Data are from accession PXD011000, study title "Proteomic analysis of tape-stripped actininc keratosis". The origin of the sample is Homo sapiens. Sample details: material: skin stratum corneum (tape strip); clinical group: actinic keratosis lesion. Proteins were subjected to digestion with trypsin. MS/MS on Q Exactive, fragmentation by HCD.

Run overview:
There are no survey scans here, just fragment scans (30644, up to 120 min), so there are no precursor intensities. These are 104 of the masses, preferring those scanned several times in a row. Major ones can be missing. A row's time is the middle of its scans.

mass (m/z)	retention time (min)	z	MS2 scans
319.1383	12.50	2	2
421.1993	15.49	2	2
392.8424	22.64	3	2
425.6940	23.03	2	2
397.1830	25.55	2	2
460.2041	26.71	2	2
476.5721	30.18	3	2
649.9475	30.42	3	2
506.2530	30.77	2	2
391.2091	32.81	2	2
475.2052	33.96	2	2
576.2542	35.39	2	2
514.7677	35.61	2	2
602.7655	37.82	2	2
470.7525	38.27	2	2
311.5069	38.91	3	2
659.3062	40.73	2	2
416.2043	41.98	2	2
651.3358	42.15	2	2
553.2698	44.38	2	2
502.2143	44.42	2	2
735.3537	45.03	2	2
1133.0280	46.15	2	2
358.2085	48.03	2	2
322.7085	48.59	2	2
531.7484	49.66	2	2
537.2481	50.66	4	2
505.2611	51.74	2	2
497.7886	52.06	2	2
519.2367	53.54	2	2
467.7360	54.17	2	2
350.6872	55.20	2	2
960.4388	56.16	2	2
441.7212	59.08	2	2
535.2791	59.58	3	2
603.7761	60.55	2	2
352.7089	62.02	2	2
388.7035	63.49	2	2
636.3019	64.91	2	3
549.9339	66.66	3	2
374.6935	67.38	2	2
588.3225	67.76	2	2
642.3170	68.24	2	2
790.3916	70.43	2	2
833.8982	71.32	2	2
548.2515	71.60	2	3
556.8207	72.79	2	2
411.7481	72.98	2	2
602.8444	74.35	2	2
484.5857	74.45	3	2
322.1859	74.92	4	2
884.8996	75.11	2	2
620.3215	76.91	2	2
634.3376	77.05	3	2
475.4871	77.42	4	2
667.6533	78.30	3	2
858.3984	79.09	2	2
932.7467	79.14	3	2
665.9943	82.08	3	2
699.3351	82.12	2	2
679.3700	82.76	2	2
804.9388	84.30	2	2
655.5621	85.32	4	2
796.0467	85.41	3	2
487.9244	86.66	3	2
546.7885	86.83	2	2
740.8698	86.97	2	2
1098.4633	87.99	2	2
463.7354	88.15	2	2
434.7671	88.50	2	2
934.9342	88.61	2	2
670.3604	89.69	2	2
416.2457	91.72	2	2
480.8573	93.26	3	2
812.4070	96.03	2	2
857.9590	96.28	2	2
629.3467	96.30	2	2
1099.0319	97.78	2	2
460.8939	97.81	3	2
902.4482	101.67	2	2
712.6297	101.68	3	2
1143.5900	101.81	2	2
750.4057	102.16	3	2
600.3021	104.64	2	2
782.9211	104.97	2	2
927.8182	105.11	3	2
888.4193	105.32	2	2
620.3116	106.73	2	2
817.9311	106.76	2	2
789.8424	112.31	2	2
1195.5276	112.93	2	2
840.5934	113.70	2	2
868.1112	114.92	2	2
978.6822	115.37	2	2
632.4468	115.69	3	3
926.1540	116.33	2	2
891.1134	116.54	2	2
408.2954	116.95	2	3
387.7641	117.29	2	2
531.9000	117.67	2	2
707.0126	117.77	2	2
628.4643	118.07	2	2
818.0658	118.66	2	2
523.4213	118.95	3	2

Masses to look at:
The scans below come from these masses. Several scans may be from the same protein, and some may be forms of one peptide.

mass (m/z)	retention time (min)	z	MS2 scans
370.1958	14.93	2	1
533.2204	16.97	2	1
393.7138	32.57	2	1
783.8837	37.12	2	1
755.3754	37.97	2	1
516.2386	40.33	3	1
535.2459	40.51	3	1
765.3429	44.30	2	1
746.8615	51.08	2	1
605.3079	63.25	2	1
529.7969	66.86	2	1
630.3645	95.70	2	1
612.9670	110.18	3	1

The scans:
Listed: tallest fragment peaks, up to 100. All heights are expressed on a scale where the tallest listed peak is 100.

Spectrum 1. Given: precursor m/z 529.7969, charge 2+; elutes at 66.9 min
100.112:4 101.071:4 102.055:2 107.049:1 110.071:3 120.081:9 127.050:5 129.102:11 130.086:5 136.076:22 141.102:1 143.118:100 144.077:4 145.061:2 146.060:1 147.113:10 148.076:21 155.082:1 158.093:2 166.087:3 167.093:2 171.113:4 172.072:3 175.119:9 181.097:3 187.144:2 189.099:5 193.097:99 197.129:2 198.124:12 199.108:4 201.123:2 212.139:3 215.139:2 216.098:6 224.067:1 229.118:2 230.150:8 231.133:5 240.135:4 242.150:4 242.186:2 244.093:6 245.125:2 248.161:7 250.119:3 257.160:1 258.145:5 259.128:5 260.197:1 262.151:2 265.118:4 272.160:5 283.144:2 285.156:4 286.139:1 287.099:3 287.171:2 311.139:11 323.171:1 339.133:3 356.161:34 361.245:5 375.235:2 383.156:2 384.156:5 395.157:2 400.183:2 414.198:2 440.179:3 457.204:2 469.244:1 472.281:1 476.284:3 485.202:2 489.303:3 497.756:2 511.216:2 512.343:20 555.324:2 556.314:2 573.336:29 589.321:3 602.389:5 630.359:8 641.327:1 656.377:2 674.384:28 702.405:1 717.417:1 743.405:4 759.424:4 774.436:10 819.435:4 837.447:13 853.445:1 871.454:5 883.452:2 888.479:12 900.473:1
Fragment annotation:
- y1, 147.113
- y2, 248.161
- y3, 361.245
- y4, 489.303
- y5, 602.389
- y6, 717.417
- y7, 774.436
- y8, 888.479
- b1, 171.113
- b2, 285.156
- b4, 457.204
- y1-18, 129.102
- y1-17, 130.086
- y2-18, 230.150
- y2-17, 231.133
- y4-17, 472.281
- y8-17, 871.454
- b4-17, 440.179
- a1, 143.118
- a2, 257.160
- internal GDL, 286.139
- internal NGD, 287.099
- internal NGDL, 400.183
- internal GDLQ, 414.198
- imm. Q, 101.071
Leading candidate: [Carbamidomethyl]-INGDLQITK 90%

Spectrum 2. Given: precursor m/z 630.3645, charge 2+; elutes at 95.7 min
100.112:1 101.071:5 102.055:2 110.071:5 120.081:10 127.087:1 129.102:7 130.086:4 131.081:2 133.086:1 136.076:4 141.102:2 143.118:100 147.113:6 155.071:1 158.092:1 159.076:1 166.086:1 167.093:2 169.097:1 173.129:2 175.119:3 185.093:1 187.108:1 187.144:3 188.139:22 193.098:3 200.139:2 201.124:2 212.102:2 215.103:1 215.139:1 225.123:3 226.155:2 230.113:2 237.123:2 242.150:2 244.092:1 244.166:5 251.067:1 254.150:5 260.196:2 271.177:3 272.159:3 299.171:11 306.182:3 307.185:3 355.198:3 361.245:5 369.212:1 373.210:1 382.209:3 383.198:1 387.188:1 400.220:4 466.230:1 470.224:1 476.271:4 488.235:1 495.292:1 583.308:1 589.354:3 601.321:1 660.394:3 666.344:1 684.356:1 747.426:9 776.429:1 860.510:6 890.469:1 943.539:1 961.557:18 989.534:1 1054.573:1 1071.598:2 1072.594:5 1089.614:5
Fragment annotation:
- y1, 147.113
- y2, 260.196
- y3, 361.245
- y4, 476.271
- y5, 589.354
- y6, 660.394
- y7, 747.426
- y8, 860.510
- y9, 961.557
- y10, 1089.614
- b2, 299.171
- b3, 400.220
- y1-18, 129.102
- y1-17, 130.086
- y9-18, 943.539
- y10-18, 1071.598
- y10-17, 1072.594
- b3-18, 382.209
- b4-18, 495.292
- b5-17, 583.308
- a1, 143.118
- a2, 271.177
- internal SA-28, 131.081
- internal SA, 159.076
- internal LS-28, 173.129
- internal TL-28, 187.144
- internal LS, 201.124
- internal QT-18, 212.102
- internal TL, 215.139
- internal QT, 230.113
- internal LSA-18, 254.150
- internal LSA, 272.159
- internal TLSA, 373.210
- internal SAID, 387.188
- imm. Q, 101.071
Leading candidate: [Carbamidomethyl]-IQTLSAIDTIK 85%

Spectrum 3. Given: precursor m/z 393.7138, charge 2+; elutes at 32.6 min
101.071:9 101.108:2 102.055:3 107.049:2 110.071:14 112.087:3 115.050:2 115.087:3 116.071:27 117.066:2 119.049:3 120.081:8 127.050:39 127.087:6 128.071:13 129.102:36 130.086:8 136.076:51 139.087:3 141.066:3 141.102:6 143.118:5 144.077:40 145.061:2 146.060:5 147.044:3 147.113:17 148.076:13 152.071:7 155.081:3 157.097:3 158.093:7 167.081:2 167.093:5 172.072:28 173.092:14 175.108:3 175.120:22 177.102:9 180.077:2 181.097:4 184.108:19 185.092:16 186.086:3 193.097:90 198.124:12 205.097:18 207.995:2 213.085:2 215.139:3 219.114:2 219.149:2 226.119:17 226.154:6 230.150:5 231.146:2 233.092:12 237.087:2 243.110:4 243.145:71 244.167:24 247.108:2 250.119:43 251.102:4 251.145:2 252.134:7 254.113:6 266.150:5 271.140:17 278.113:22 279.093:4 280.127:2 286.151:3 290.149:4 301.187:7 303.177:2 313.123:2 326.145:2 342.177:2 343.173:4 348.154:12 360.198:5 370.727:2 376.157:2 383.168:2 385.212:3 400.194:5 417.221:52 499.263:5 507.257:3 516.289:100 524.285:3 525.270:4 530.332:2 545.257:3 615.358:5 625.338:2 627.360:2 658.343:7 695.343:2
Fragment annotation:
- y1, 175.120
- y2, 303.177
- y3, 360.198
- y4, 417.221
- y5, 516.289
- y6, 615.358
- b1, 172.072
- b2, 271.140
- y1-17, 158.093
- y2-17, 286.151
- y3-17, 343.173
- y4-17, 400.194
- y5-17, 499.263
- b2-17, 254.113
- a1, 144.077
- a2, 243.145
- internal GGQ, 243.110
- internal VGGQ, 342.177
- imm. Q, 101.071
- imm. R-17, 112.087
Leading candidate: [Carbamidomethyl]-NVVGGQR 85%

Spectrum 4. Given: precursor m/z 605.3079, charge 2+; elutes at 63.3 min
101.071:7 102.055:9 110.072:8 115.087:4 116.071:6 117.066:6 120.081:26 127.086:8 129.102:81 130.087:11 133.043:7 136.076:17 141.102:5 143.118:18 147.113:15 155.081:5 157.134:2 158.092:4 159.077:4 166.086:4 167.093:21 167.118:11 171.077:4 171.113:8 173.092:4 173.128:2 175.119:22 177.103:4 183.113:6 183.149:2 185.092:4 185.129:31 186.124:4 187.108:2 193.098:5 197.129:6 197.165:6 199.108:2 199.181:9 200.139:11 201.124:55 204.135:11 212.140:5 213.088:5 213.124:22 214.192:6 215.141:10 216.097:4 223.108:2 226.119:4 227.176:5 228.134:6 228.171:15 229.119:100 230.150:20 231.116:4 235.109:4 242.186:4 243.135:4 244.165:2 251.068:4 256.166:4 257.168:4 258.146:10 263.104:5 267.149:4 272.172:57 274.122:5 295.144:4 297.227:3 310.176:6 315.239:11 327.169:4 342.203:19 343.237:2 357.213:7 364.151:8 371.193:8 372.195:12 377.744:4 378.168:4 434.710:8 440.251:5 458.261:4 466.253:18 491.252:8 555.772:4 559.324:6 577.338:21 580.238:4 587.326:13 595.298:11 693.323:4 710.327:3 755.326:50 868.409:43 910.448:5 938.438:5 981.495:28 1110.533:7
Fragment annotation:
- y1, 175.119
- y2, 272.172
- y3, 466.253
- y4, 595.298
- y5, 755.326
- y5^2, 378.168
- y6, 868.409
- y6^2, 434.710
- y7, 981.495
- y7^2, 491.252
- y8, 1110.533
- y8^2, 555.772
- b2, 229.119
- b3, 342.203
- b7, 938.438
- y1-17, 158.092
- a2, 201.124
- a7, 910.448
- imm. E, 102.055
- imm. H, 110.072
- imm. C(cam), 133.043
Leading candidate: VEILC[Carbamidomethyl]EH[Carbamidomethyl]PR 75%

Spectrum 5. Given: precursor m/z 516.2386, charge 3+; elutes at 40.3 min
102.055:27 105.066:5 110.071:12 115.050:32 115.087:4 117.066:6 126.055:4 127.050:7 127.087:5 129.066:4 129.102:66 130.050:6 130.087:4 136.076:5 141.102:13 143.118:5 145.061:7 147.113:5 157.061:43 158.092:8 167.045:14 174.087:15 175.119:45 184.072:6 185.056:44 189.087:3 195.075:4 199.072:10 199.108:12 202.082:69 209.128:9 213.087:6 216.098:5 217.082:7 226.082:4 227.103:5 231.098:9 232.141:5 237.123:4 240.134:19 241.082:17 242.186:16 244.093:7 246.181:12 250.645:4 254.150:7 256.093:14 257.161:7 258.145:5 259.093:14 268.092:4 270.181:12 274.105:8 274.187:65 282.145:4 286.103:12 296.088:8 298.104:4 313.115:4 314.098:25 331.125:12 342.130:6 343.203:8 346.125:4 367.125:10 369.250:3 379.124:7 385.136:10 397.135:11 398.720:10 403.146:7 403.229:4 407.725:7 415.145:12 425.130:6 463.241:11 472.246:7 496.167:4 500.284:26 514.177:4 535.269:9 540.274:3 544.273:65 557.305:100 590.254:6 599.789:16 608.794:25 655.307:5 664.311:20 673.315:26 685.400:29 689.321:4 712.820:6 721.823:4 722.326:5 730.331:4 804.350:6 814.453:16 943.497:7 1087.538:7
Fragment annotation:
- y1, 175.119
- y2, 274.187
- y3, 403.229
- y4, 500.284
- y4^2, 250.645
- y5, 557.305
- y6, 685.400
- y6^2, 343.203
- y7^2, 407.725
- y8^2, 472.246
- y10, 1087.538
- y10^2, 544.273
- y11^2, 608.794
- y12^2, 673.315
- y13^2, 730.331
- b2, 202.082
- b3, 331.125
- y1-17, 158.092
- y2-17, 257.161
- y5-17, 540.274
- y7-18^2, 398.720
- y8-18^2, 463.241
- y10-18^2, 535.269
- y11-18^2, 599.789
- y12-18^2, 664.311
- y13-17^2, 721.823
- b2-18, 184.072
- b2-17, 185.056
- b3-18, 313.115
- b3-17, 314.098
- a2, 174.087
- internal GS-28, 117.066
- internal GS-18, 127.050
- internal GS, 145.061
- internal SE-28, 189.087
- internal SE-18, 199.072
- internal PE-28, 199.108
- internal NE-28, 216.098
- internal SE, 217.082
- internal NE-18, 226.082
- internal PE, 227.103
- internal EE-28, 231.098
- internal EK-18, 240.134
- internal EE-18, 241.082
- internal NE, 244.093
- internal EGS-18, 256.093
- internal EK, 258.145
- internal EE, 259.093
- internal EGS, 274.105
- internal SEE, 346.125
- internal EEGS, 403.146
- imm. E, 102.055
- y13-17^2 M+1, 722.326
Leading candidate: SNEEGSEEKGPEVR 99%

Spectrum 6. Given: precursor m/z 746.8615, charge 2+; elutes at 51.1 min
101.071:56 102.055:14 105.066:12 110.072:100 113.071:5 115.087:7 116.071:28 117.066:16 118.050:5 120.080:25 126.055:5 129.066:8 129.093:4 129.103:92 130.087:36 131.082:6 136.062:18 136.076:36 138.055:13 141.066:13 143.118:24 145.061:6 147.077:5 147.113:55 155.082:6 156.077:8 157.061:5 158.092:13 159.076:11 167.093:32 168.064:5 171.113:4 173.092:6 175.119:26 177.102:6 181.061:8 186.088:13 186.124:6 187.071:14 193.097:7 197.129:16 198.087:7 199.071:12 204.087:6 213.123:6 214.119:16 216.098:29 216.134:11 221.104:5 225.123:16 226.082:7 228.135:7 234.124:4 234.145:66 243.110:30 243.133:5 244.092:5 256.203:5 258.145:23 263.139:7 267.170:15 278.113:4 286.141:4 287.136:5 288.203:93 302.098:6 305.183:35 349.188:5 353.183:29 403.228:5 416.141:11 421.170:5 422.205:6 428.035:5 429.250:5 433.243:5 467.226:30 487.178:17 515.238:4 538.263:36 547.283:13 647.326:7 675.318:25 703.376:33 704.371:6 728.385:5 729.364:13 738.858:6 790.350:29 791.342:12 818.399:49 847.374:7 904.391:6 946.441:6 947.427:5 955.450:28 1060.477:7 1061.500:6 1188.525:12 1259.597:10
Fragment annotation:
- y1, 147.113
- y2, 234.145
- y3, 305.183
- y4, 433.243
- y5, 547.283
- y7, 703.376
- b2, 243.133
- b7, 790.350
- b8, 847.374
- b9, 946.441
- b10, 1060.477
- b11, 1188.525
- b12, 1259.597
- y1-18, 129.103
- y1-17, 130.087
- y2-18, 216.134
- b2-18, 225.123
- b3-18, 353.183
- b4-18, 467.226
- b5-18, 538.263
- b6-18, 675.318
- a1, 102.055
- internal QAS, 287.136
- imm. Q, 101.071
- imm. H, 110.072
Leading candidate: ELQNAHN[Ammonia-loss]GVNQASK 75%

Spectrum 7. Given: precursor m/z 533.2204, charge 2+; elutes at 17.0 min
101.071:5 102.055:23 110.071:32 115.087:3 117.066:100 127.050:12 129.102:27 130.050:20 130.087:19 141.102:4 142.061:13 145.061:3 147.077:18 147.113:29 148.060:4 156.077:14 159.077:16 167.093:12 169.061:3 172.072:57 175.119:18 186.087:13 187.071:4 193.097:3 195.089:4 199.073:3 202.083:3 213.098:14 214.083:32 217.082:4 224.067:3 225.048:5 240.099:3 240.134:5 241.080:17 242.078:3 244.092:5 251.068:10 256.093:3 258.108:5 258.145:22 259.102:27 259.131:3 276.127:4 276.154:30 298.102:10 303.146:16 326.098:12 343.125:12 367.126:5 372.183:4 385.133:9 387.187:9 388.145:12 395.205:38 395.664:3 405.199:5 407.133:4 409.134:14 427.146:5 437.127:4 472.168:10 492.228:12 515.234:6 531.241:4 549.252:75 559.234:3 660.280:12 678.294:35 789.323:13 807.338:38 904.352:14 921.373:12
Fragment annotation:
- y1, 147.113
- y2, 276.154
- y3, 405.199
- y4, 492.228
- y5, 549.252
- y6, 678.294
- y7, 807.338
- y8, 921.373
- b1, 145.061
- b2, 259.102
- b3, 388.145
- y1-18, 129.102
- y1-17, 130.087
- y2-18, 258.145
- y2-17, 259.131
- y3-18, 387.187
- y5-18, 531.241
- y6-18, 660.280
- y7-18, 789.323
- y7-17^2, 395.664
- y8-17, 904.352
- b2-17, 242.078
- a1, 117.066
- internal EG-28, 159.077
- internal EG-18, 169.061
- internal EG, 187.071
- internal SE-18, 199.073
- internal SE, 217.082
- internal NE, 244.092
- imm. E, 102.055
Leading candidate: [Carbamidomethyl]-SNEEGSEEK 90%

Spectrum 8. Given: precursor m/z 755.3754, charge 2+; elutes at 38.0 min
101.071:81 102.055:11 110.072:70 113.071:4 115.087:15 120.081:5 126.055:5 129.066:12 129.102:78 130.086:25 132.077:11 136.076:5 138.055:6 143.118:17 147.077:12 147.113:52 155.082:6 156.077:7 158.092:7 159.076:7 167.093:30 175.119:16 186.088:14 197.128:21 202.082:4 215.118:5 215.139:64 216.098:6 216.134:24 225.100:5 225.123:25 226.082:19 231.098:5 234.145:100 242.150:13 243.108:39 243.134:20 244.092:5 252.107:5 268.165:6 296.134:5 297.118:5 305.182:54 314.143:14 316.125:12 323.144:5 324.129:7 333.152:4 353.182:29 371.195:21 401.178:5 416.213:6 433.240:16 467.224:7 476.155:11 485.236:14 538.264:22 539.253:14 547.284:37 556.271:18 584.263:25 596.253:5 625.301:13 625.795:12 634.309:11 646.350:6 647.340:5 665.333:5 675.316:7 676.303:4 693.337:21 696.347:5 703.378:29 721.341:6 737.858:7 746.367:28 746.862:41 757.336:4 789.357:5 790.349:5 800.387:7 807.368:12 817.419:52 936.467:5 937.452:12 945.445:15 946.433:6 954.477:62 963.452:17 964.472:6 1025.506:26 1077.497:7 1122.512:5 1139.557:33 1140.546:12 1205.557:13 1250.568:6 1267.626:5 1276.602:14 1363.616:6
Fragment annotation:
- y1, 147.113
- y2, 234.145
- y3, 305.182
- y4, 433.240
- y5, 547.284
- y6, 646.350
- y7, 703.378
- y8, 817.419
- y9, 954.477
- y10, 1025.506
- y11, 1139.557
- y12, 1267.626
- y12^2, 634.309
- b2, 243.134
- b3, 371.195
- b4, 485.236
- b5, 556.271
- b6, 693.337
- b7, 807.368
- b9, 963.452
- b10, 1077.497
- b10^2, 539.253
- b11, 1205.557
- b12, 1276.602
- b13, 1363.616
- y1-18, 129.102
- y1-17, 130.086
- y2-18, 216.134
- y4-17, 416.213
- y8-17, 800.387
- y9-18, 936.467
- y9-17, 937.452
- y11-17, 1122.512
- y12-17, 1250.568
- y12-18^2, 625.301
- y12-17^2, 625.795
- b2-18, 225.123
- b3-18, 353.182
- b4-18, 467.224
- b5-18, 538.264
- b6-18, 675.316
- b6-17, 676.303
- b7-18, 789.357
- b7-17, 790.349
- b9-18, 945.445
- b9-17, 946.433
- a1, 102.055
- a2, 215.139
- a6, 665.333
- prec-18^2, 746.367
- prec-17^2, 746.862
- internal NA-28, 158.092
- internal AS, 159.076
- internal NA, 186.088
- internal LQ, 242.150
- internal QN, 243.108
- internal HN, 252.107
- internal QNA, 314.143
- internal NAH, 323.144
- internal NQAS, 401.178
- imm. Q, 101.071
- imm. H, 110.072
Leading candidate: ELQNAHNGVNQASK 99%

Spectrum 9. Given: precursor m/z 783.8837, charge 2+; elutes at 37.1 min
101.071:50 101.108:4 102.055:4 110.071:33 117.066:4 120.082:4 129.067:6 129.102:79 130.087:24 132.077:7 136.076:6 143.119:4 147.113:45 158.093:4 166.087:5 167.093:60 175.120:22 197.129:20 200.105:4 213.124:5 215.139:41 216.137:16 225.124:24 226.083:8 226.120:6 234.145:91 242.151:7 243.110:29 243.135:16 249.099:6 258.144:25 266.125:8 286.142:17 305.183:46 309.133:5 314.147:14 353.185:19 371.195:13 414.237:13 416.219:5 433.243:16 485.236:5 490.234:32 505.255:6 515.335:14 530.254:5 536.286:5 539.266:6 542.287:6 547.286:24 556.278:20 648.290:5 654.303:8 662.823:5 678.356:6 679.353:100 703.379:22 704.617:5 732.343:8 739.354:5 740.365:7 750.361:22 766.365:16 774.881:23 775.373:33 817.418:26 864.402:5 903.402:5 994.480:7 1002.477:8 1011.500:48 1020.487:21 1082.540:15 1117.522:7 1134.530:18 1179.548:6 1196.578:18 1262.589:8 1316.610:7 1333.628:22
Compared with scan 8, this peptide measures about 57.02 Da heavier. The peaks in common include scan 8's b5, y1, y2, y3, y4, y5, y7 and y8. Shifted by that mass: that scan's b6 to 750.361, b7 to 864.402, b9 to 1020.487, b10 to 1134.530, b11 to 1262.589.
Fragment annotation:
- y1, 147.113
- y2, 234.145
- y3, 305.183
- y4, 433.243
- y5, 547.286
- y7, 703.379
- y8, 817.418
- y9, 1011.500
- y10, 1082.540
- y11, 1196.578
- y12^2, 662.823
- b2, 243.135
- b3, 371.195
- b4, 485.236
- b5, 556.278
- b6, 750.361
- b7, 864.402
- b9, 1020.487
- b10, 1134.530
- b11, 1262.589
- b12, 1333.628
- y1-18, 129.102
- y1-17, 130.087
- y2-18, 216.137
- y4-17, 416.219
- y5-17, 530.254
- y9-17, 994.480
- y11-17, 1179.548
- y12-17^2, 654.303
- b2-18, 225.124
- b3-18, 353.185
- b6-18, 732.343
- b8-18, 903.402
- b9-18, 1002.477
- b12-17, 1316.610
- a1, 102.055
- a2, 215.139
- prec-18^2, 774.881
- prec-17^2, 775.373
- internal QA, 200.105
- internal LQ, 242.151
- internal QN, 243.110
- internal AH[Carbamidomethyl], 266.125
- internal H[Carbamidomethyl]N, 309.133
- internal QNA, 314.147
- imm. Q, 101.071
- imm. K, 101.108
- imm. H, 110.071
Leading candidate: ELQNAH[Carbamidomethyl]NGVNQASK 90%

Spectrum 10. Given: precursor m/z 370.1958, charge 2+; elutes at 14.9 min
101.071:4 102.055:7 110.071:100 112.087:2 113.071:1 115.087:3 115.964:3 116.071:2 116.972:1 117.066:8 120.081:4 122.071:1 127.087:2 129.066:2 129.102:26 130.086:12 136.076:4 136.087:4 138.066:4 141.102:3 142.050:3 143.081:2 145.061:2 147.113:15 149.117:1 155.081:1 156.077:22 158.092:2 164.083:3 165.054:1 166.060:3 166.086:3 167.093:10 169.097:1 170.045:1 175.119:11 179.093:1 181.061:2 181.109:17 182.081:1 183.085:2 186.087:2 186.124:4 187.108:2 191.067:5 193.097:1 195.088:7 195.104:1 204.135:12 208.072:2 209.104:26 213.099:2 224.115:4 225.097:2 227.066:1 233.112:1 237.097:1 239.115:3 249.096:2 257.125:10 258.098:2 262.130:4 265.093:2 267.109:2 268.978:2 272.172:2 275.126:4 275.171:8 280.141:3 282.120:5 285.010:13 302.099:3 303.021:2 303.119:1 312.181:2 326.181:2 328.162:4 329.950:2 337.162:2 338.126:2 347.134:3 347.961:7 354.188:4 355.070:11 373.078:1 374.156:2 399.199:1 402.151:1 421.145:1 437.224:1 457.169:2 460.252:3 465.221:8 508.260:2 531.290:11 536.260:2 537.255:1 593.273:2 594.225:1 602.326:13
Fragment annotation:
- y1, 147.113
- y2, 204.135
- y3, 275.171
- y5, 460.252
- y6, 531.290
- y7, 602.326
- b2, 209.104
- b3, 280.141
- b4, 337.162
- b5, 465.221
- b5^2, 233.112
- b6, 536.260
- y1-18, 129.102
- y1-17, 130.086
- y2-18, 186.124
- y2-17, 187.108
- b3-18, 262.130
- a2, 181.109
- a5, 437.224
- a6, 508.260
- internal AA-28, 115.087
- internal AG, 129.066
- internal AA, 143.081
- internal GQ-28, 158.092
- internal GQ, 186.087
- internal AGQ, 257.125
- internal AAGQ, 328.162
- imm. Q, 101.071
- imm. H, 110.071
Leading candidate: HAAGQAGK 99%

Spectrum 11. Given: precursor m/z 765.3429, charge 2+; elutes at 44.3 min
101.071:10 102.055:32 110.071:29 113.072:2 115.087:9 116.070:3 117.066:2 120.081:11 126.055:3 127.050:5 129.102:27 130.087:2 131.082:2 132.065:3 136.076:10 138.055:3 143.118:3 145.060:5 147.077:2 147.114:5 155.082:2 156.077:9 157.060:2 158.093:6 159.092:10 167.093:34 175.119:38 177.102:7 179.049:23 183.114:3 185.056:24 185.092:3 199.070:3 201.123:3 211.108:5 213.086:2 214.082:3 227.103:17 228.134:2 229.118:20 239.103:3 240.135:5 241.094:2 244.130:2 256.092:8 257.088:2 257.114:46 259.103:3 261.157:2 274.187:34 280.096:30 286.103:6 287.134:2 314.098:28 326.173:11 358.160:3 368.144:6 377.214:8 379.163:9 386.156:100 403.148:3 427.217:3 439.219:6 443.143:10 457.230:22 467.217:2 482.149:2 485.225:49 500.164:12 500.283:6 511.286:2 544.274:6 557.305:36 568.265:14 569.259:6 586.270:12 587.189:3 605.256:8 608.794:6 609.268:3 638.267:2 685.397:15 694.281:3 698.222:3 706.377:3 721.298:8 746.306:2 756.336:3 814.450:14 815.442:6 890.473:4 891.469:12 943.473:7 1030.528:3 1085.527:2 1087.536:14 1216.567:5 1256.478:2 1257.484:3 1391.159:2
Compared with scan 5, this peptide measures about 17.02 Da lighter. The peaks in common include scan 5's y1, y2, y4, y5, y6, y10, y10^2 and y11^2. Shifted by that mass: that scan's b2 to 185.056, b3 to 314.098.
Fragment annotation:
- y1, 175.119
- y2, 274.187
- y4, 500.283
- y5, 557.305
- y6, 685.397
- y7, 814.450
- y8, 943.473
- y9, 1030.528
- y10, 1087.536
- y10^2, 544.274
- y11, 1216.567
- y11^2, 608.794
- b2, 185.056
- b3, 314.098
- b4, 443.143
- b5, 500.164
- b6, 587.189
- b12, 1256.478
- y1-17, 158.093
- b5-18, 482.149
- b7-18, 698.222
- a2, 157.060
- a3, 286.103
- prec-18^2, 756.336
- internal PEV, 326.173
- internal EEGS, 403.148
- imm. E, 102.055
- b12 M+1, 1257.484
Leading candidate: SN[Ammonia-loss]EEGSEEKGPEVR 75%

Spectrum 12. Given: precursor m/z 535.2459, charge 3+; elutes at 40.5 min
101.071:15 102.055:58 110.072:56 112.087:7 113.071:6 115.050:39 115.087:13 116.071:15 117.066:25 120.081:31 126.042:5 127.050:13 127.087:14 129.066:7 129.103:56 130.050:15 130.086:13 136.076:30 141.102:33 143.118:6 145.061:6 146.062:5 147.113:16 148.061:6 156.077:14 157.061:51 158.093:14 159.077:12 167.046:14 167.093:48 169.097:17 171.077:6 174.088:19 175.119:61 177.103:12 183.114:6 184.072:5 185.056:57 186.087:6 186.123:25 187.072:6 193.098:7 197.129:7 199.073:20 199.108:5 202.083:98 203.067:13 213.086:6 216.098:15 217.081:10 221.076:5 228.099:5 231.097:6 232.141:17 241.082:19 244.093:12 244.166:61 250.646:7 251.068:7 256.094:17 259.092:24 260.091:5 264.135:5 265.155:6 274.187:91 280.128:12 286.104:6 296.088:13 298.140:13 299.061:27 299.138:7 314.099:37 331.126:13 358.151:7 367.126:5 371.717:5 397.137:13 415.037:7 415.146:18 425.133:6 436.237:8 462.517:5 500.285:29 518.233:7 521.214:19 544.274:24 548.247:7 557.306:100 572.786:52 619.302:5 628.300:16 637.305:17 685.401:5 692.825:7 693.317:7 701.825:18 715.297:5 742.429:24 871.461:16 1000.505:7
Fragment annotation:
- y1, 175.119
- y2, 274.187
- y4, 500.285
- y4^2, 250.646
- y5, 557.306
- y6, 685.401
- y7, 871.461
- y7^2, 436.237
- y8, 1000.505
- y9^2, 544.274
- y10^2, 572.786
- y11^2, 637.305
- y12^2, 701.825
- b2, 202.083
- b3, 331.126
- y1-17, 158.093
- y11-18^2, 628.300
- y12-18^2, 692.825
- y12-17^2, 693.317
- b2-18, 184.072
- b2-17, 185.056
- b3-17, 314.099
- a2, 174.088
- imm. E, 102.055
- imm. R-17, 112.087
Leading candidate: SNEEGSEE[Carbamidomethyl]KGPEVR 45% / SNEEGSEEK[Carbamidomethyl]GPEVR 40%
The fragments leave the site open.

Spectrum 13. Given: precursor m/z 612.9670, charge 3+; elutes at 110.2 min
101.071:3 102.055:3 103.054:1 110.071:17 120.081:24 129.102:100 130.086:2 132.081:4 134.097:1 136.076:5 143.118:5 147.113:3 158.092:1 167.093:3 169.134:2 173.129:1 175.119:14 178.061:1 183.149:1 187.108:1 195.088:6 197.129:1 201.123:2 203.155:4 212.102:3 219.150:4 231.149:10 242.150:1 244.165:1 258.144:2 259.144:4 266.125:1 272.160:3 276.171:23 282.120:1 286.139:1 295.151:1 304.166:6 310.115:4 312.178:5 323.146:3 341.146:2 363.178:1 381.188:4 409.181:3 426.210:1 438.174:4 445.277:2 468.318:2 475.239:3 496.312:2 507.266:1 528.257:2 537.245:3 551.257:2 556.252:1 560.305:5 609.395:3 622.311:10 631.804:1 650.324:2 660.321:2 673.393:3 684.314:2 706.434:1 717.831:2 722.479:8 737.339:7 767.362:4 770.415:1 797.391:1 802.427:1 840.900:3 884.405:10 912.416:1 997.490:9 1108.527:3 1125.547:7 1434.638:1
Fragment annotation:
- y1, 175.119
- y2, 312.178
- y3, 475.239
- y4, 622.311
- y5, 737.339
- y6, 884.405
- y7, 997.490
- y8, 1125.547
- y9^2, 631.804
- y10^2, 660.321
- y11^2, 717.831
- y12^2, 767.362
- y13^2, 840.900
- b2, 304.166
- y1-17, 158.092
- y2-17, 295.151
- y8-17, 1108.527
- a1, 129.102
- a2, 276.171
- internal GH-28, 167.093
- internal GH, 195.088
- internal QL, 242.150
- internal HQ, 266.125
- internal DGH, 310.115
- internal GHQ, 323.146
- internal VDGH, 409.181
- internal DGHQ, 438.174
- imm. Q, 101.071
- imm. H, 110.071
- imm. F, 120.081
- imm. Y, 136.076
Leading candidate: [Carbamidomethyl]-VFVDGHQLFDFYHR 85%

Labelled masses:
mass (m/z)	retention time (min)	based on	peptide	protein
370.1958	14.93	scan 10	HAAGQAGK	SBSN
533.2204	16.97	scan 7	[Carbamidomethyl]-SNEEGSEEK	SFN
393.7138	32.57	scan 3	[Carbamidomethyl]-NVVGGQR	SFN
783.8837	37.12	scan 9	ELQNAH[Carbamidomethyl]NGVNQASK	SBSN
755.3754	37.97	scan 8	ELQNAHNGVNQASK	SBSN
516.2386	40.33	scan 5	SNEEGSEEKGPEVR	SFN
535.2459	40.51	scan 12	SNEEGSEE[Carbamidomethyl]KGPEVR (site uncertain)	SFN
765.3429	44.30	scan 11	SN[Ammonia-loss]EEGSEEKGPEVR (uncertain)	SFN, if the peptide is right
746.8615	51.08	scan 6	ELQNAHN[Ammonia-loss]GVNQASK (uncertain)	SBSN, if the peptide is right
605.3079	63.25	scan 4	VEILC[Carbamidomethyl]EH[Carbamidomethyl]PR (uncertain)	LGALSL, if the peptide is right
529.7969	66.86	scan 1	[Carbamidomethyl]-INGDLQITK	LGALSL
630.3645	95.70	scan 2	[Carbamidomethyl]-IQTLSAIDTIK	LGALSL
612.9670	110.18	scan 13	[Carbamidomethyl]-VFVDGHQLFDFYHR	LGALSL

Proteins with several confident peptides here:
- Scans 1, 2 and 13: 3 peptides of Galectin-related protein (LGALSL, Q3ZCW2). These scans cover residues 137-170 of its 172 residues. Scan 4 may belong here too.
- Scans 3, 5, 7 and 12: 3 peptides of 14-3-3 protein sigma (SFN, P31947). These scans cover residues 50-56 and 69-82 of its 248 residues. Scan 11 may belong here too.
- Scans 8, 9 and 10: 2 peptides of Suprabasin (SBSN, Q6UWP8). These scans cover residues 518-539 of its 590 residues. Scan 6 may belong here too.